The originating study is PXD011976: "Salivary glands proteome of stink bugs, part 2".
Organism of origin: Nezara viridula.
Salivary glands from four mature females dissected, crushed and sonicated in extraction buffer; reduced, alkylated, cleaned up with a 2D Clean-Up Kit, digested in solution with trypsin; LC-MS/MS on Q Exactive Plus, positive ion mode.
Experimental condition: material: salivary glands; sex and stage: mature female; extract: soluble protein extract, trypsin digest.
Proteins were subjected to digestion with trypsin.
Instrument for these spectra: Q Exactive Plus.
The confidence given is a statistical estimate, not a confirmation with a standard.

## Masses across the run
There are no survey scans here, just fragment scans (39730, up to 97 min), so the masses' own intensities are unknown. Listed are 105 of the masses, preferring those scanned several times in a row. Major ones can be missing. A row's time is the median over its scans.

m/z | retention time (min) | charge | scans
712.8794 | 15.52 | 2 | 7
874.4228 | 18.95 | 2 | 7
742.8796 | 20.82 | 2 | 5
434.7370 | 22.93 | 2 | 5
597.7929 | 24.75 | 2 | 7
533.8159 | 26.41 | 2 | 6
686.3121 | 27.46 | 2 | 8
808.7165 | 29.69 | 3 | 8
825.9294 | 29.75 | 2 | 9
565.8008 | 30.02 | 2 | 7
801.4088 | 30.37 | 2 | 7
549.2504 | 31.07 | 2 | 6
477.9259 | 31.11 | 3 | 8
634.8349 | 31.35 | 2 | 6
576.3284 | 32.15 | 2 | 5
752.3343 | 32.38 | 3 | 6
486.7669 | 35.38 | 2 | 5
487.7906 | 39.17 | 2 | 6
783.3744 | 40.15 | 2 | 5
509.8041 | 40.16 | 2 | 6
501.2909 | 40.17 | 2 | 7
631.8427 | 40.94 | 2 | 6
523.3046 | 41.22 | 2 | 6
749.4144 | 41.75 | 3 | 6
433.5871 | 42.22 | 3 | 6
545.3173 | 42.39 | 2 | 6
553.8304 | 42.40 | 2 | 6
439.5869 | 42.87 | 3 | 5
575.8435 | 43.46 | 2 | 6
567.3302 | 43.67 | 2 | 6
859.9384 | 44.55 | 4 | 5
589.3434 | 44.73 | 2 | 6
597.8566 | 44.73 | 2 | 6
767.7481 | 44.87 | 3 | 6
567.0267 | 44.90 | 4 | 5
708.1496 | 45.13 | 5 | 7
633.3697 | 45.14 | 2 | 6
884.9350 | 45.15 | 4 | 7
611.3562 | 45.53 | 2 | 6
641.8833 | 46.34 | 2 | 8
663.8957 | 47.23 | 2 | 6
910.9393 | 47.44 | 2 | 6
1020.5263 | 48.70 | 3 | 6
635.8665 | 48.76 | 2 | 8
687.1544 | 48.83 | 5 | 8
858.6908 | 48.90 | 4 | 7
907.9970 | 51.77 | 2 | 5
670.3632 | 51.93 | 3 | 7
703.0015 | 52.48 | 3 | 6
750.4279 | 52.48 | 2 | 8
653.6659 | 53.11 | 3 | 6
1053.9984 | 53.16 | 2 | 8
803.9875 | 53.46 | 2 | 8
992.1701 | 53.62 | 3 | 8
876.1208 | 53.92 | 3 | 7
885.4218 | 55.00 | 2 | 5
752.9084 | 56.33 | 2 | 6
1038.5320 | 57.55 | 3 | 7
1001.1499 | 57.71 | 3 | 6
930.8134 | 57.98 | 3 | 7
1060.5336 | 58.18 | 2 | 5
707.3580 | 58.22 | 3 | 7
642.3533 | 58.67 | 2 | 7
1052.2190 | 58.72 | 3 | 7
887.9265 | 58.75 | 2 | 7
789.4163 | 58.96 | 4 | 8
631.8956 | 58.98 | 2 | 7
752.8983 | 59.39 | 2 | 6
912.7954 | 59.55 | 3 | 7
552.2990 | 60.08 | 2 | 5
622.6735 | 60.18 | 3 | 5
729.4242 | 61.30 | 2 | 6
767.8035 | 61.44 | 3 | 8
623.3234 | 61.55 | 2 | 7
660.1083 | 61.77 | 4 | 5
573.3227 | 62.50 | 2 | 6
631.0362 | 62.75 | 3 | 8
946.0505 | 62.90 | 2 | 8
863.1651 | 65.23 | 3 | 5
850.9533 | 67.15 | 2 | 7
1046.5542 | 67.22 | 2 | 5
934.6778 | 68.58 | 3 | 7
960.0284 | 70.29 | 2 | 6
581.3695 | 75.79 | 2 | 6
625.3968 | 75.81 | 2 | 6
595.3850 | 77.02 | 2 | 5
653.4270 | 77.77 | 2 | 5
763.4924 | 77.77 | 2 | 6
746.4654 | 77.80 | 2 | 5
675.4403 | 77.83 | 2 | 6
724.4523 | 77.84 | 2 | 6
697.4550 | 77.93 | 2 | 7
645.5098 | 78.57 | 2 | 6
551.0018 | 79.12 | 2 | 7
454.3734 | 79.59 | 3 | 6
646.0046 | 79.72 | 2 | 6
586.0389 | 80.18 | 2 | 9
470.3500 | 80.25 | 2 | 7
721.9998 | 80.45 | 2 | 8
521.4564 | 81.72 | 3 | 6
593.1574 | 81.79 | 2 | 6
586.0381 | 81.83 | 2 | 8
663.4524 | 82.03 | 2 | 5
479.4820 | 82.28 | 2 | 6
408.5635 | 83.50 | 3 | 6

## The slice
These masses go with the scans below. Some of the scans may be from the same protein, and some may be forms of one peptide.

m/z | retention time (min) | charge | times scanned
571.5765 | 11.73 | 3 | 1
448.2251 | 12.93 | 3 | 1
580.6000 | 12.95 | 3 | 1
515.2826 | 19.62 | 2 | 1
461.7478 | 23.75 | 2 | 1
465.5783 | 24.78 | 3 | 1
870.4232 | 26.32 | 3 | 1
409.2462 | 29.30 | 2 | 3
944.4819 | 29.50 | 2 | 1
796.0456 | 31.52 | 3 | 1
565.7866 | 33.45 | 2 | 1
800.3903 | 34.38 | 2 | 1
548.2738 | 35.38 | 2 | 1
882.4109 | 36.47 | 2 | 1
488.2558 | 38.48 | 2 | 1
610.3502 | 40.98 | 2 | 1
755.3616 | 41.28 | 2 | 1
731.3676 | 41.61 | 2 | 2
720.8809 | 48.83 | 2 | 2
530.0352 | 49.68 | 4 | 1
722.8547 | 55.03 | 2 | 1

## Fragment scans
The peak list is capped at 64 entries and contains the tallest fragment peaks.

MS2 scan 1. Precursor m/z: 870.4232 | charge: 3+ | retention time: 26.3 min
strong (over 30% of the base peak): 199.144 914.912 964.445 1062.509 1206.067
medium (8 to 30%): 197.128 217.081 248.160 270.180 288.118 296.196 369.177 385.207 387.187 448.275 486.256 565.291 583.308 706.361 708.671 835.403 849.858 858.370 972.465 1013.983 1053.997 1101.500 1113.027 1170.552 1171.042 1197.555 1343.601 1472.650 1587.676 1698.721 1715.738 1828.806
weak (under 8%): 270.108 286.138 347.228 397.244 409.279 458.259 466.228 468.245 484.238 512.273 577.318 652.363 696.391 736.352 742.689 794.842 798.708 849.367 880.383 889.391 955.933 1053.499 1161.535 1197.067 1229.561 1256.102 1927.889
Sequences that fit:
#1 VVADTPVVIQDENQEHEEETVTK: 0.99
Source protein: Signal recognition particle subunit SRP68 (NEZAVI_LOCUS1134, A0A9P0E4R7)
Fragment annotation:
197.128: internal-PV
199.144: b2
217.081: internal-DT
248.160: y2
270.108: internal-ADT-H2O
270.180: b3
286.138: internal-VAD
288.118: internal-ADT
296.196: internal-PVV
347.228: y3
385.207: b4
387.187: internal-VADT
397.244: internal-TPVV
409.279: internal-PVVI
448.275: y4
458.259: a5
468.245: b5-H2O
486.256: b5
565.291: b6-H2O
577.318: y5
583.308: b6
652.363: internal-PVVIQD
706.361: y6
835.403: y7
849.367: y14-H2O++
849.858: y14-NH3++
858.370: y14++
914.912: y15++
955.933: y16-NH3++
964.445: y16++
972.465: y8
1013.983: y17++
1053.499: y18-H2O++
1053.997: y18-NH3++
1062.509: y18++
1101.500: y9
1113.027: y19++
1161.535: y20-H2O++
1170.552: y20++
1197.067: y21-H2O++
1197.555: y21-NH3++
1206.067: y21++
1229.561: y10
1343.601: y11
1472.650: y12
1587.676: y13
1698.721: y14-NH3
1715.738: y14
1828.806: y15
1927.889: y16

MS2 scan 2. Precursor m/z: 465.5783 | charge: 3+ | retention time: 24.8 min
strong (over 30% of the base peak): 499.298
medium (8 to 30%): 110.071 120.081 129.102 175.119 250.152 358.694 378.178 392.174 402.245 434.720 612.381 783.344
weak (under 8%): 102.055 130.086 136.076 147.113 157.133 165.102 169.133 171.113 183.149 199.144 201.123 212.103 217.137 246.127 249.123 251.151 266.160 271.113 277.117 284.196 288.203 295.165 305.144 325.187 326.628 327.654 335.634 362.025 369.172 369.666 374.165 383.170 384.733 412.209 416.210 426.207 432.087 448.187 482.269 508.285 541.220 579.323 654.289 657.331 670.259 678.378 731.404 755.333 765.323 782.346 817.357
Sequences that fit:
#1 HKC(cam)DELIPNLR: 0.99
Source protein: Signal recognition particle subunit SRP68 (NEZAVI_LOCUS1134, A0A9P0E4R7)
Fragment annotation:
102.055: E immonium
110.071: H immonium
175.119: y1
212.103: internal-PN
250.152: y4++
266.160: b2
271.113: b4++
288.203: y2
325.187: internal-IPN
326.628: b5-H2O++
335.634: b5++
383.170: b6-H2O++
392.174: b6++
402.245: y3
482.269: y4-NH3
499.298: y4
541.220: b4
612.381: y5
670.259: b5
783.344: b6

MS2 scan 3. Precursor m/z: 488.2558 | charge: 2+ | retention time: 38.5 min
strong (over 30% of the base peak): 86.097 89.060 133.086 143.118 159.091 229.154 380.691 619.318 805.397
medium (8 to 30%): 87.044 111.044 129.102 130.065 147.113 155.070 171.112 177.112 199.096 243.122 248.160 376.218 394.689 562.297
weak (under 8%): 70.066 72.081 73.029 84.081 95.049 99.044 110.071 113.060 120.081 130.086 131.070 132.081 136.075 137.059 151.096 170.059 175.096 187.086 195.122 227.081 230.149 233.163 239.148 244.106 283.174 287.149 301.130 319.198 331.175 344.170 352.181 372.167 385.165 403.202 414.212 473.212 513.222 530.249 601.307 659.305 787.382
Sequences that fit:
#1 GLWGWGATK: 0.99
Source protein: Signal recognition particle subunit SRP68 (NEZAVI_LOCUS1134, A0A9P0E4R7)
Fragment annotation:
84.081: K-NH3 immonium
86.097: L/I immonium
129.102: y1-H2O
130.086: y1-NH3
143.118: a2
147.113: y1
159.091: W immonium
171.112: b2
230.149: y2-H2O
244.106: internal-WG
248.160: y2
301.130: internal-GWG
319.198: y3
372.167: internal-GWGA
376.218: y4
394.689: y7-NH3++
403.202: y7++
414.212: b4
562.297: y5
601.307: y6-H2O
619.318: y6
787.382: y7-H2O
805.397: y7

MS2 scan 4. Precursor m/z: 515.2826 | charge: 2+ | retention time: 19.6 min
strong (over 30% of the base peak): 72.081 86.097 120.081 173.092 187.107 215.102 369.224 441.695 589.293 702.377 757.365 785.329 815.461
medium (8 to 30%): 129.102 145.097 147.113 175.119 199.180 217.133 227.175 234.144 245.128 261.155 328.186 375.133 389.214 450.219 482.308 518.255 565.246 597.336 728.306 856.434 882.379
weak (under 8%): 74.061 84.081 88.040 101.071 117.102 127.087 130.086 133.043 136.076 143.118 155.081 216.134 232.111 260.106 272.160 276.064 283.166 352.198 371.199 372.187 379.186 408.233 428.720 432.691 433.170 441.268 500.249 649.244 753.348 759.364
Sequences that fit:
#1 DVILAEQGGK: 0.99
Source protein: Signal recognition particle subunit SRP68 (NEZAVI_LOCUS1134, A0A9P0E4R7)
Fragment annotation:
72.081: V immonium
84.081: K-NH3 immonium
86.097: L/I immonium
88.040: a1
101.071: Q immonium
129.102: y1-H2O
130.086: y1-NH3
147.113: y1
187.107: a2
199.180: internal-IL-CO
215.102: b2
227.175: internal-IL
261.155: y3
328.186: b3
372.187: y4-NH3
389.214: y4
408.233: y8++
441.268: b4
500.249: y5-H2O
518.255: y5
589.293: y6
702.377: y7
815.461: y8
Probably co-isolated: TAVC(cam)DIPPR (2+, m/z 514.76): b2 173.092, y1 175.119, b3 272.160, y3 369.224, y4 482.308, y5 597.336, y6 757.365, y7 856.434

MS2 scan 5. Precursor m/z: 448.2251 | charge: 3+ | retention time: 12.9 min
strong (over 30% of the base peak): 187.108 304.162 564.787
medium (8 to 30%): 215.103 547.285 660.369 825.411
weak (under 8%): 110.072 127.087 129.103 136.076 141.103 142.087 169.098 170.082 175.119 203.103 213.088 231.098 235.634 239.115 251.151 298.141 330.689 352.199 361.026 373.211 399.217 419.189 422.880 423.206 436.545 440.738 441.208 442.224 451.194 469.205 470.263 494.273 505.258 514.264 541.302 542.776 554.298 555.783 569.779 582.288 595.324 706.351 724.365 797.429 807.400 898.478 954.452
Sequences that fit:
#1 DVTETHLKDER: 0.99
Source protein: Signal recognition particle subunit SRP68 (NEZAVI_LOCUS1134, A0A9P0E4R7)
Fragment annotation:
110.072: H immonium
175.119: y1
187.108: a2
203.103: internal-TE-CO
213.088: internal-TE-H2O
215.103: b2
231.098: internal-TE
239.115: internal-TH
251.151: internal-HL
298.141: b3-H2O
304.162: y2
330.689: y5++
352.199: internal-THL
399.217: y6++
419.189: y3
440.738: y7-H2O++
442.224: parent-H2O+++
469.205: internal-TETH
494.273: internal-HLKD
505.258: y8-H2O++
514.264: y8++
547.285: y4
555.783: y9-H2O++
564.787: y9++
660.369: y5
797.429: y6
898.478: y7

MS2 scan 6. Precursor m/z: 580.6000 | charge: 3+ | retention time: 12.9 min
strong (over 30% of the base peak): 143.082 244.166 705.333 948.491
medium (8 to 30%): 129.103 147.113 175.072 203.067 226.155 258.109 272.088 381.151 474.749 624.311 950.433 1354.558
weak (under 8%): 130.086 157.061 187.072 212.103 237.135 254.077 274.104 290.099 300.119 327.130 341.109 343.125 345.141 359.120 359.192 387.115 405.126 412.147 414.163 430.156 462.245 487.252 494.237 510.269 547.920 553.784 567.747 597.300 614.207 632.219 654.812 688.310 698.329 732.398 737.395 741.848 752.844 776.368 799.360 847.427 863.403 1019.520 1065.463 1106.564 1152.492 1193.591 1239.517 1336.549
Sequences that fit:
#1 AADSSDSSAPNIHQDPK: 0.99
Source protein: Signal recognition particle subunit SRP68 (NEZAVI_LOCUS1134, A0A9P0E4R7)
Fragment annotation:
129.103: y1-H2O
130.086: y1-NH3
143.082: b2
147.113: y1
157.061: internal-SS-H2O
175.072: internal-SS
187.072: internal-AD
203.067: internal-DS
212.103: internal-PN
226.155: y2-H2O
244.166: y2
258.109: b3
272.088: internal-DSS-H2O
274.104: internal-ADS
290.099: internal-DSS
327.130: b4-H2O
345.141: b4
359.192: y3
381.151: internal-HQD
405.126: internal-DSSD
414.163: b5-H2O
462.245: internal-PNIH
474.749: y8++
487.252: y4
494.237: internal-IHQD
510.269: y9++
553.784: y10++
597.300: y11++
624.311: y5
654.812: y12++
698.329: y13++
705.333: internal-PNIHQD
737.395: y6
741.848: y14++
799.360: y15++
948.491: y8
1019.520: y9
1106.564: y10
1193.591: y11

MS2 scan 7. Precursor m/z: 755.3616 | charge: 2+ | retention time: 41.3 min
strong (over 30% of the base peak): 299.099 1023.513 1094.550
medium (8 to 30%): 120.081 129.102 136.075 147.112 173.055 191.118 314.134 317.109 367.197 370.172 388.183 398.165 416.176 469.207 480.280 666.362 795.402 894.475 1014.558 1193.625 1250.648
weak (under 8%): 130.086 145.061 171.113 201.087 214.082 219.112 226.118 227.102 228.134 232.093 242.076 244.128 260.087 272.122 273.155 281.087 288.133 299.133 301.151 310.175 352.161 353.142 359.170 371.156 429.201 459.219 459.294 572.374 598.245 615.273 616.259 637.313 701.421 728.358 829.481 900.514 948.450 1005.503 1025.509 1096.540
Sequences that fit:
#1 DGSGVAEVEWLGYK: 0.99
Source protein: Signal recognition particle subunit SRP68 (NEZAVI_LOCUS1134, A0A9P0E4R7)
Fragment annotation:
129.102: y1-H2O
130.086: y1-NH3
136.075: Y immonium
145.061: a2
147.112: y1
171.113: internal-VA
173.055: b2
201.087: internal-AE
226.118: internal-SGV-H2O
228.134: internal-GVA
232.093: a3
242.076: b3-H2O
244.128: internal-SGV
260.087: b3
299.099: b4-H2O
301.151: internal-GSGV
310.175: y2
317.109: b4
367.197: y3
388.183: a5
398.165: b5-H2O
416.176: b5
469.207: b6-H2O
480.280: y4
598.245: b7-H2O
616.259: b7
666.362: y5
795.402: y6
894.475: y7
1005.503: y8-H2O
1023.513: y8
1094.550: y9
1193.625: y10
1250.648: y11

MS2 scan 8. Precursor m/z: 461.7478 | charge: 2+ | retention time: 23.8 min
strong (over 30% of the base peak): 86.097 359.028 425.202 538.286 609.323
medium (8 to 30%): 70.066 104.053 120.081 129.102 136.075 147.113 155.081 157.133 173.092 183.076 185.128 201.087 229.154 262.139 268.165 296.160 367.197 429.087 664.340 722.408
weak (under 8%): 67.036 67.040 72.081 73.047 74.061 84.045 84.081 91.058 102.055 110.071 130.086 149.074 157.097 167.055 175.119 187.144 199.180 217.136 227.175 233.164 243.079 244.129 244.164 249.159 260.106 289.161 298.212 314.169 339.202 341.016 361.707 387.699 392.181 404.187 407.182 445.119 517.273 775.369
Sequences that fit:
#1 EALALYDK: 0.99
Source protein: Signal recognition particle subunit SRP68 (NEZAVI_LOCUS1134, A0A9P0E4R7)
Fragment annotation:
84.045: E-H2O immonium
84.081: K-NH3 immonium
86.097: L/I immonium
102.055: a1
129.102: y1-H2O
130.086: y1-NH3
136.075: Y immonium
147.113: y1
157.133: internal-AL-CO
173.092: a2
183.076: b2-H2O
185.128: internal-AL
201.087: b2
244.129: y2-H2O
262.139: y2
296.160: b3-H2O
298.212: internal-LAL
314.169: b3
361.707: y6++
367.197: b4-H2O
392.181: internal-LYD
425.202: y3
538.286: y4
609.323: y5
722.408: y6

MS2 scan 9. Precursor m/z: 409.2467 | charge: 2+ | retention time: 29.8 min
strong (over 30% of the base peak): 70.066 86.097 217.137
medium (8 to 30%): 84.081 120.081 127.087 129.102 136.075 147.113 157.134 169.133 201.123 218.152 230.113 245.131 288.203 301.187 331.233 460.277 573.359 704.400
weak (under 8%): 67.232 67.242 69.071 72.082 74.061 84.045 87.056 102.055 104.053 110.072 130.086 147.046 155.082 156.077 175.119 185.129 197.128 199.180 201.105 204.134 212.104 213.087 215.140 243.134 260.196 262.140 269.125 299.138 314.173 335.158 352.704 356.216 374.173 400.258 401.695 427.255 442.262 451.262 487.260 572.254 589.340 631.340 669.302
Sequences that fit:
#1 IMIELAK: 0.99
Source protein: Signal recognition particle subunit SRP68 (NEZAVI_LOCUS1134, A0A9P0E4R7)
Fragment annotation:
84.045: E-H2O immonium
84.081: K-NH3 immonium
86.097: L/I immonium
102.055: E immonium
104.053: M immonium
129.102: y1-H2O
130.086: y1-NH3
147.113: y1
157.134: internal-LA-CO
185.129: internal-LA
201.123: y2-NH3
215.140: internal-IE-CO
217.137: a2
218.152: y2
243.134: internal-IE
245.131: b2
314.173: internal-ELA
331.233: y3
352.704: y6++
356.216: internal-IEL
374.173: internal-MIE
427.255: internal-IELA
442.262: y4-H2O
460.277: y4
487.260: b4
573.359: y5
704.400: y6

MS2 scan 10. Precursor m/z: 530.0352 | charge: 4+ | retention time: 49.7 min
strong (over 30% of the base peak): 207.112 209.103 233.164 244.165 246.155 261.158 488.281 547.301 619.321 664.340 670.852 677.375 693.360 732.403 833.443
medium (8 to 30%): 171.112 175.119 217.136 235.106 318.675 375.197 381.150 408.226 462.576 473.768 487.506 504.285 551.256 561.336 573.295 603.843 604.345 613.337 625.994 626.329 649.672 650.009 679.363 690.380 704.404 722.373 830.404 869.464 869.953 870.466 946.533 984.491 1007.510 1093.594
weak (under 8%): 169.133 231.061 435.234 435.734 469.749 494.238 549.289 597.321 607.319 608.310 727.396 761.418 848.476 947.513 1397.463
Sequences that fit:
#1 GIAHGDILDKLDHLMLEAR: 0.99
Source protein: Signal recognition particle subunit SRP68 (NEZAVI_LOCUS1134, A0A9P0E4R7)
Fragment annotation:
171.112: b2
175.119: y1
209.103: internal-AH
246.155: y2
375.197: y3
381.150: internal-AHGD
435.234: y7++
435.734: y7++ isotope
462.576: b13+++
469.749: y16++++
487.506: y17++++
488.281: y4
549.289: y9++
551.256: b6
613.337: y10++
619.321: y5
625.994: y16+++
626.329: y16+++ isotope
649.672: y17+++
650.009: y17+++ isotope
664.340: b7
670.852: y11++
693.360: b13++
727.396: y12++
732.403: y6
869.464: y7
869.953: y15++
984.491: y8

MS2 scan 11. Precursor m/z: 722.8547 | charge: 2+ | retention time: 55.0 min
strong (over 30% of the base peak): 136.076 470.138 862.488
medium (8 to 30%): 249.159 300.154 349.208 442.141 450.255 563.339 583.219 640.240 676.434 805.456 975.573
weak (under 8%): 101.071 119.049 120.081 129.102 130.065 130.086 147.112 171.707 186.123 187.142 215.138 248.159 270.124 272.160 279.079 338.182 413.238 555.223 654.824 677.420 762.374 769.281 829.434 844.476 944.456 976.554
Sequences that fit:
#1 C(pyrocam)YYIGEILTTTK: 0.70
#2 something else: 0.30
Source protein: Signal recognition particle subunit SRP68 (NEZAVI_LOCUS1134, A0A9P0E4R7), if the peptide is right
Fragment annotation:
129.102: y1-H2O
130.086: y1-NH3
136.076: Y immonium
147.112: y1
187.142: internal-LT-CO
215.138: internal-LT
248.159: y2
279.079: a2
300.154: internal-IGE
349.208: y3
413.238: internal-IGEI
442.141: a3
450.255: y4
470.138: b3
555.223: a4
563.339: y5
583.219: b4
640.240: b5
676.434: y6
769.281: b6
805.456: y7
844.476: y8-H2O
862.488: y8
975.573: y9

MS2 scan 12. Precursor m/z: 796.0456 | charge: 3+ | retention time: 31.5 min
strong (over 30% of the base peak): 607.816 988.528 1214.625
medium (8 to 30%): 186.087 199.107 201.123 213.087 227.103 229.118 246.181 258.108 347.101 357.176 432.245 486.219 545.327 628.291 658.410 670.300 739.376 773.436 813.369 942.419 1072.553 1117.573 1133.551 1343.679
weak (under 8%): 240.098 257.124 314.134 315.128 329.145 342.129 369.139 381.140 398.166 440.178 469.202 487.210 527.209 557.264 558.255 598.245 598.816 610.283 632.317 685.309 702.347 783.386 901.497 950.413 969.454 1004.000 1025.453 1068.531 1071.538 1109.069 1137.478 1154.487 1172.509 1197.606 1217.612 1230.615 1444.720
Sequences that fit:
#1 VEQEAAGQETEPESQDLLGEVK: 0.99
Source protein: Signal recognition particle subunit SRP68 (NEZAVI_LOCUS1134, A0A9P0E4R7)
Fragment annotation:
186.087: internal-GQ
199.107: internal-EP-CO
201.123: a2
227.103: internal-EP
229.118: b2
240.098: internal-EQ-H2O
246.181: y2
257.124: internal-AGQ
258.108: internal-EQ
314.134: internal-PES
315.128: internal-GQE
329.145: internal-QEA
357.176: b3
432.245: y4
486.219: b4
545.327: y5
557.264: b5
598.816: y11-H2O++
607.816: y11++
610.283: b6-H2O
628.291: b6
658.410: y6
670.300: internal-PESQDL
685.309: b7
773.436: y7
813.369: b8
901.497: y8
942.419: b9
988.528: y9
1025.453: b10-H2O
1117.573: y10
1154.487: b11-H2O
1172.509: b11
1197.606: y11-NH3
1214.625: y11
1343.679: y12
1444.720: y13

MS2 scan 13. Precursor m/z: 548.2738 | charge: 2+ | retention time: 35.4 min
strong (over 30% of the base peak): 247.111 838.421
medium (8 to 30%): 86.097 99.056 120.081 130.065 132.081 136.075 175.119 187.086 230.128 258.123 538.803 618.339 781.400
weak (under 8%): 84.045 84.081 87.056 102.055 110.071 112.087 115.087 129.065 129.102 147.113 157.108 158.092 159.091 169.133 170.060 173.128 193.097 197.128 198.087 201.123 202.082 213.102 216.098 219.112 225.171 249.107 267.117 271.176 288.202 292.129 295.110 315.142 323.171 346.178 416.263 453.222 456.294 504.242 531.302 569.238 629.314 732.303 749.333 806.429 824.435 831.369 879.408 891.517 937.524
Sequences that fit:
#1 AWGYAMQLR: 0.99
Source protein: Signal recognition particle subunit SRP68 (NEZAVI_LOCUS1134, A0A9P0E4R7)
Fragment annotation:
84.045: Q-NH3 immonium
86.097: L/I immonium
112.087: R-NH3 immonium
136.075: Y immonium
157.108: y1-H2O
158.092: y1-NH3
159.091: W immonium
175.119: y1
230.128: a2
258.123: b2
271.176: y2-NH3
288.202: y2
292.129: internal-GYA
315.142: b3
416.263: y3
504.242: y8-NH3++
618.339: y5
781.400: y6
838.421: y7

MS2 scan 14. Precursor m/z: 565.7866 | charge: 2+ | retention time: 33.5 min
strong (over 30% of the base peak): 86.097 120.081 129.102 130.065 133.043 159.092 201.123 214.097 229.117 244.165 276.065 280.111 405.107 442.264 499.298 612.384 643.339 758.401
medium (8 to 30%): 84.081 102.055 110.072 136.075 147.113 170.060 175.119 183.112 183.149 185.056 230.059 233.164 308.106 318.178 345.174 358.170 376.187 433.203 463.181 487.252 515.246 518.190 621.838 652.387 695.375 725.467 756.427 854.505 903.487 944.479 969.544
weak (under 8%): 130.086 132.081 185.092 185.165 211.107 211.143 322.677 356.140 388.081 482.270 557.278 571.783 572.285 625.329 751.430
Sequences that fit:
#1 C(cam)DELIPNLR picked at isotope +1: 0.99
Source protein: Signal recognition particle subunit SRP68 (NEZAVI_LOCUS1134, A0A9P0E4R7)
Fragment annotation:
86.097: L/I immonium
102.055: E immonium
133.043: a1
175.119: y1
276.065: b2
405.107: b3
482.270: y4-NH3
499.298: y4
518.190: b4
612.384: y5
725.467: y6
854.505: y7
969.544: y8

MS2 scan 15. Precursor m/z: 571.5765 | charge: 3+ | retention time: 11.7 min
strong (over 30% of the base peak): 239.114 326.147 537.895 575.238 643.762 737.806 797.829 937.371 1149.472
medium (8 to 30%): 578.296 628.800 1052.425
Sequences that fit:
#1 THSTHPDDEDNGPYK: 0.99
Source protein: DNA-directed RNA polymerase subunit (NEZAVI_LOCUS9542, A0A9P0HDB9)
Fragment annotation:
239.114: b2
326.147: b3
537.895: y14+++
575.238: y10++
578.296: y5
643.762: y11++
737.806: y13++
797.829: y14-NH3++
1052.425: y9
1149.472: y10

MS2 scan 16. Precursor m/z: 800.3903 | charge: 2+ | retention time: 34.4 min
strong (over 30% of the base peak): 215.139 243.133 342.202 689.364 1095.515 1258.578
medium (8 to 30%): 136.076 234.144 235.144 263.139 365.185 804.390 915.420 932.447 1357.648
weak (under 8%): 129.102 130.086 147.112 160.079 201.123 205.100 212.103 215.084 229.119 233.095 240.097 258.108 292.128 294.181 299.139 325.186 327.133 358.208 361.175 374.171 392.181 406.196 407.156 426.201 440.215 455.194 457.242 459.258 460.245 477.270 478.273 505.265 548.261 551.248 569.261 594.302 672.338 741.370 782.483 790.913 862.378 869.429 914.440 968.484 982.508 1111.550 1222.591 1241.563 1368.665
Sequences that fit:
#1 LEVYYQDPNLMSK: 0.99
Source protein: Signal recognition particle subunit SRP68 (NEZAVI_LOCUS1134, A0A9P0E4R7)
Fragment annotation:
129.102: y1-H2O
130.086: y1-NH3
136.076: Y immonium
147.112: y1
201.123: internal-EV-CO
212.103: internal-PN
215.139: a2
229.119: internal-EV
234.144: y2
235.144: internal-VY-CO
243.133: b2
263.139: internal-VY
292.128: internal-YQ
299.139: internal-YY-CO
325.186: internal-PNL
327.133: internal-YY
342.202: b3
365.185: y3
374.171: internal-EVY-H2O
392.181: internal-EVY
407.156: internal-YQD
426.201: internal-VYY
440.215: internal-DPNL
455.194: internal-YYQ
477.270: a4
478.273: y4
505.265: b4
548.261: y9++
672.338: y6-NH3
689.364: y6
804.390: y7
914.440: y8-H2O
915.420: y8-NH3
932.447: y8
1095.515: y9
1258.578: y10
1357.648: y11

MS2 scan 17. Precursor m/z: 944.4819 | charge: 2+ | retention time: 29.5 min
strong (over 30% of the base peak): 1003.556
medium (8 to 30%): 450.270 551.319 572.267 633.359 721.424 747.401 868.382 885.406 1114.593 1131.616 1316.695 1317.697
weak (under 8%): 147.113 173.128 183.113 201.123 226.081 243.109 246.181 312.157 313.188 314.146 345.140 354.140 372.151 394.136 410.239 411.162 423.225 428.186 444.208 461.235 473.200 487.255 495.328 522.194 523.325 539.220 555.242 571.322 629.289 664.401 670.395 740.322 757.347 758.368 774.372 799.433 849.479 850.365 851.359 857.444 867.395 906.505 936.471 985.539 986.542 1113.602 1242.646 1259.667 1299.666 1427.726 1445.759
Sequences that fit:
#1 VTENQGQQPGQGLTGFVK: 0.99
Source protein: Signal recognition particle subunit SRP68 (NEZAVI_LOCUS1134, A0A9P0E4R7)
Fragment annotation:
147.113: y1
173.128: a2
183.113: b2-H2O
201.123: b2
243.109: internal-NQ
246.181: y2
312.157: b3-H2O
314.146: internal-QGQ
345.140: internal-TEN
354.140: internal-ENQ-H2O
372.151: internal-ENQ
428.186: internal-NQGQ
444.208: b4
450.270: y4
473.200: internal-TENQ
551.319: y5
555.242: b5-NH3
572.267: b5
629.289: b6
664.401: y6
721.424: y7
740.322: b7-NH3
757.347: b7
849.479: y8
867.395: b8-H2O
868.382: b8-NH3
885.406: b8
906.505: y9
985.539: y10-H2O
986.542: y10-H2O isotope
1003.556: y10
1113.602: y11-H2O
1114.593: y11-NH3
1131.616: y11
1242.646: y12-NH3
1259.667: y12
1299.666: y13-NH3
1316.695: y13
1317.697: y13 isotope
1427.726: y14-NH3

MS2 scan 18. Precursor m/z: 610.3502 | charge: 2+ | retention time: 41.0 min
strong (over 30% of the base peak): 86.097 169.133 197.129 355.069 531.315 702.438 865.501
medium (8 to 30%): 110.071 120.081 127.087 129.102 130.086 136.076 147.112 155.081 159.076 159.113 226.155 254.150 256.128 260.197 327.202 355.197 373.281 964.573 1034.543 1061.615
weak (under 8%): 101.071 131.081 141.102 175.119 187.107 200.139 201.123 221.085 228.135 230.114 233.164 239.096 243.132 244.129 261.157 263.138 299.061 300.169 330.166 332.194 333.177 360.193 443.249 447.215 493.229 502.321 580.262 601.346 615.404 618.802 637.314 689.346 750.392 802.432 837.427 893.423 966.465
Sequences that fit:
#1 TGPVYSLEILK: 0.99
Source protein: Signal recognition particle subunit SRP68 (NEZAVI_LOCUS1134, A0A9P0E4R7)
Fragment annotation:
86.097: L/I immonium
127.087: internal-GP-CO
129.102: y1-H2O
130.086: y1-NH3
131.081: a2
136.076: Y immonium
147.112: y1
155.081: internal-GP
159.076: b2
169.133: internal-PV-CO
197.129: internal-PV
201.123: internal-SL
228.135: a3
243.132: internal-LE
254.150: internal-GPV
256.128: b3
260.197: y2
263.138: internal-VY
327.202: a4
330.166: internal-SLE
355.197: b4
360.193: internal-PVY
373.281: y3
443.249: internal-SLEI
493.229: internal-YSLE
502.321: y4
531.315: y9++
601.346: parent-H2O++
615.404: y5
689.346: internal-PVYSLE
702.438: y6
865.501: y7
964.573: y8
1061.615: y9

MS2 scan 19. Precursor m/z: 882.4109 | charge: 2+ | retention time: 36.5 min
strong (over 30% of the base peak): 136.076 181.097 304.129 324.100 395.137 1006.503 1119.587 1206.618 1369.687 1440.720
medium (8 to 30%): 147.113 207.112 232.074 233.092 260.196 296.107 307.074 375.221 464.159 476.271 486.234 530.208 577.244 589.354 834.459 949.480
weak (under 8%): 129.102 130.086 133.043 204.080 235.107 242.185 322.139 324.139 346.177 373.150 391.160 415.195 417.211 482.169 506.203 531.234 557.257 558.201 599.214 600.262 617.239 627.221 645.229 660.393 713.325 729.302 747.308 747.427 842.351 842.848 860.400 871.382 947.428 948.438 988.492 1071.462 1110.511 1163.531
Sequences that fit:
#1 YC(cam)AYSIGDSSAITDLK: 0.99
Source protein: Signal recognition particle subunit SRP68 (NEZAVI_LOCUS1134, A0A9P0E4R7)
Fragment annotation:
129.102: y1-H2O
130.086: y1-NH3
133.043: C(cam) immonium
136.076: Y immonium
147.113: y1
204.080: internal-C(cam)A-CO
207.112: internal-AY-CO
232.074: internal-C(cam)A
235.107: internal-AY
242.185: y2-H2O
260.196: y2
296.107: a2
304.129: internal-AYS-H2O
322.139: internal-AYS
324.100: b2
375.221: y3
395.137: b3
476.271: y4
482.169: internal-C(cam)AYS
530.208: a4
558.201: b4
589.354: y5
617.239: a5
627.221: b5-H2O
645.229: b5
660.393: y6
747.427: y7
834.459: y8
949.480: y9
988.492: y10-H2O
1006.503: y10
1119.587: y11
1206.618: y12
1369.687: y13
1440.720: y14

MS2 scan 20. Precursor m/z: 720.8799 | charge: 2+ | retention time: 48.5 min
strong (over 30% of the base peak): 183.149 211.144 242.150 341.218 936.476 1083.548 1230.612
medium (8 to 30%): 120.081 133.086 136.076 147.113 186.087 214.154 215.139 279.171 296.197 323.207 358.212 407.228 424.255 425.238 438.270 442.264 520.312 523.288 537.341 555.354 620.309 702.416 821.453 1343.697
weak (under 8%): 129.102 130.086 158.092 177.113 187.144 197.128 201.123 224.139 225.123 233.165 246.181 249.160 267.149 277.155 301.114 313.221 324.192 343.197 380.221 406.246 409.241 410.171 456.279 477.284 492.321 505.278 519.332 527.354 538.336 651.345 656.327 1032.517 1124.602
Sequences that fit:
#1 PLFFDVAQNYVK: 0.99
Source protein: Signal recognition particle subunit SRP68 (NEZAVI_LOCUS1134, A0A9P0E4R7)
Fragment annotation:
120.081: F immonium
129.102: y1-H2O
130.086: y1-NH3
136.076: Y immonium
147.113: y1
183.149: a2
211.144: b2
246.181: y2
358.212: b3
409.241: y3
410.171: internal-FFD
477.284: a4
505.278: b4
523.288: y4
620.309: b5
651.345: y5
821.453: y7
936.476: y8
1032.517: b9
1083.548: y9
1230.612: y10
1343.697: y11

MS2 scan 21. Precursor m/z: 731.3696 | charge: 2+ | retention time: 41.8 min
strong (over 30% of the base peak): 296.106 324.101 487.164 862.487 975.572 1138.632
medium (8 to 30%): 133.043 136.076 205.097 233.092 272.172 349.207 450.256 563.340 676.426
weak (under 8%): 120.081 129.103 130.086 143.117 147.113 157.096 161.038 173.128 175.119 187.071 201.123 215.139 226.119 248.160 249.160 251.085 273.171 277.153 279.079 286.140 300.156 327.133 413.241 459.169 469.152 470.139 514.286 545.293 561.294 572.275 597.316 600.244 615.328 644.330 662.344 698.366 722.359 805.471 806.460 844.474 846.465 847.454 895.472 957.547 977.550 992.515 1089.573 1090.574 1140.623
Sequences that fit:
#1 C(cam)YYIGEILTTTK: 0.99
Source protein: Signal recognition particle subunit SRP68 (NEZAVI_LOCUS1134, A0A9P0E4R7)
Fragment annotation:
129.103: y1-H2O
130.086: y1-NH3
133.043: a1
136.076: Y immonium
147.113: y1
187.071: internal-GE
215.139: internal-LT
248.160: y2
249.160: internal-YI-CO
277.153: internal-YI
296.106: a2
300.156: internal-IGE
324.101: b2
327.133: internal-YY
349.207: y3
413.241: internal-IGEI
450.256: y4
459.169: a3
469.152: b3-H2O
487.164: b3
563.340: y5
600.244: b4
676.426: y6
722.359: parent-H2O++
805.471: y7
844.474: y8-H2O
862.487: y8
975.572: y9
1138.632: y10
Probably co-isolated: GVESGAMDPQQFVAITSANAAK (3+, m/z 731.36): b2 157.096, b3 286.140, y6 561.294, y7 662.344, y9 846.465

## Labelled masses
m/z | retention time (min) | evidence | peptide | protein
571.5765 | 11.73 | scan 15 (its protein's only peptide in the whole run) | THSTHPDDEDNGPYK | DNA-directed RNA polymerase subunit (A0A9P0HDB9) (rests on one peptide)
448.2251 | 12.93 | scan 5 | DVTETHLKDER | Signal recognition particle subunit SRP68 (A0A9P0E4R7)
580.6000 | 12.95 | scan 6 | AADSSDSSAPNIHQDPK | Signal recognition particle subunit SRP68 (A0A9P0E4R7)
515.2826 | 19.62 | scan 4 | DVILAEQGGK | Signal recognition particle subunit SRP68 (A0A9P0E4R7)
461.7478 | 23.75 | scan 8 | EALALYDK | Signal recognition particle subunit SRP68 (A0A9P0E4R7)
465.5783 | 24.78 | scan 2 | HKC(cam)DELIPNLR | Signal recognition particle subunit SRP68 (A0A9P0E4R7)
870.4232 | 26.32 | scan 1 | VVADTPVVIQDENQEHEEETVTK | Signal recognition particle subunit SRP68 (A0A9P0E4R7)
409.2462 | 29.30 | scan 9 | IMIELAK | Signal recognition particle subunit SRP68 (A0A9P0E4R7)
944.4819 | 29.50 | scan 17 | VTENQGQQPGQGLTGFVK | Signal recognition particle subunit SRP68 (A0A9P0E4R7)
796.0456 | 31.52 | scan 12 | VEQEAAGQETEPESQDLLGEVK | Signal recognition particle subunit SRP68 (A0A9P0E4R7)
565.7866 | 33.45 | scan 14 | C(cam)DELIPNLR picked at isotope +1 | Signal recognition particle subunit SRP68 (A0A9P0E4R7)
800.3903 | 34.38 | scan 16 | LEVYYQDPNLMSK | Signal recognition particle subunit SRP68 (A0A9P0E4R7)
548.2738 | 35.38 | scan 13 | AWGYAMQLR | Signal recognition particle subunit SRP68 (A0A9P0E4R7)
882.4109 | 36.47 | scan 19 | YC(cam)AYSIGDSSAITDLK | Signal recognition particle subunit SRP68 (A0A9P0E4R7)
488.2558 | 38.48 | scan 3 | GLWGWGATK | Signal recognition particle subunit SRP68 (A0A9P0E4R7)
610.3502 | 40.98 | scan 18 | TGPVYSLEILK | Signal recognition particle subunit SRP68 (A0A9P0E4R7)
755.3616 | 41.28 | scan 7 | DGSGVAEVEWLGYK | Signal recognition particle subunit SRP68 (A0A9P0E4R7)
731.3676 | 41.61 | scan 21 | C(cam)YYIGEILTTTK | Signal recognition particle subunit SRP68 (A0A9P0E4R7)
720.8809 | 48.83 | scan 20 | PLFFDVAQNYVK | Signal recognition particle subunit SRP68 (A0A9P0E4R7)
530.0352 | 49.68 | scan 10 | GIAHGDILDKLDHLMLEAR | Signal recognition particle subunit SRP68 (A0A9P0E4R7)
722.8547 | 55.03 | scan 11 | C(pyrocam)YYIGEILTTTK (uncertain) | Signal recognition particle subunit SRP68 (A0A9P0E4R7), if the peptide is right

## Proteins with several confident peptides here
- Scans 1, 2, 3, 4, 5, 6, 7, 8, 9, 10, 12, 13, 14, 16, 17, 18, 19, 20 and 21: 19 peptides of Signal recognition particle subunit SRP68 (NEZAVI_LOCUS1134, A0A9P0E4R7). These scans cover residues 2-35, 83-93, 105-113, 206-232, 236-254, 257-270, 318-327, 356-384, 433-444, 448-455, 503-519, 537-549, 567-578 and 588-614 of its 615 residues. Scan 11 may belong here too.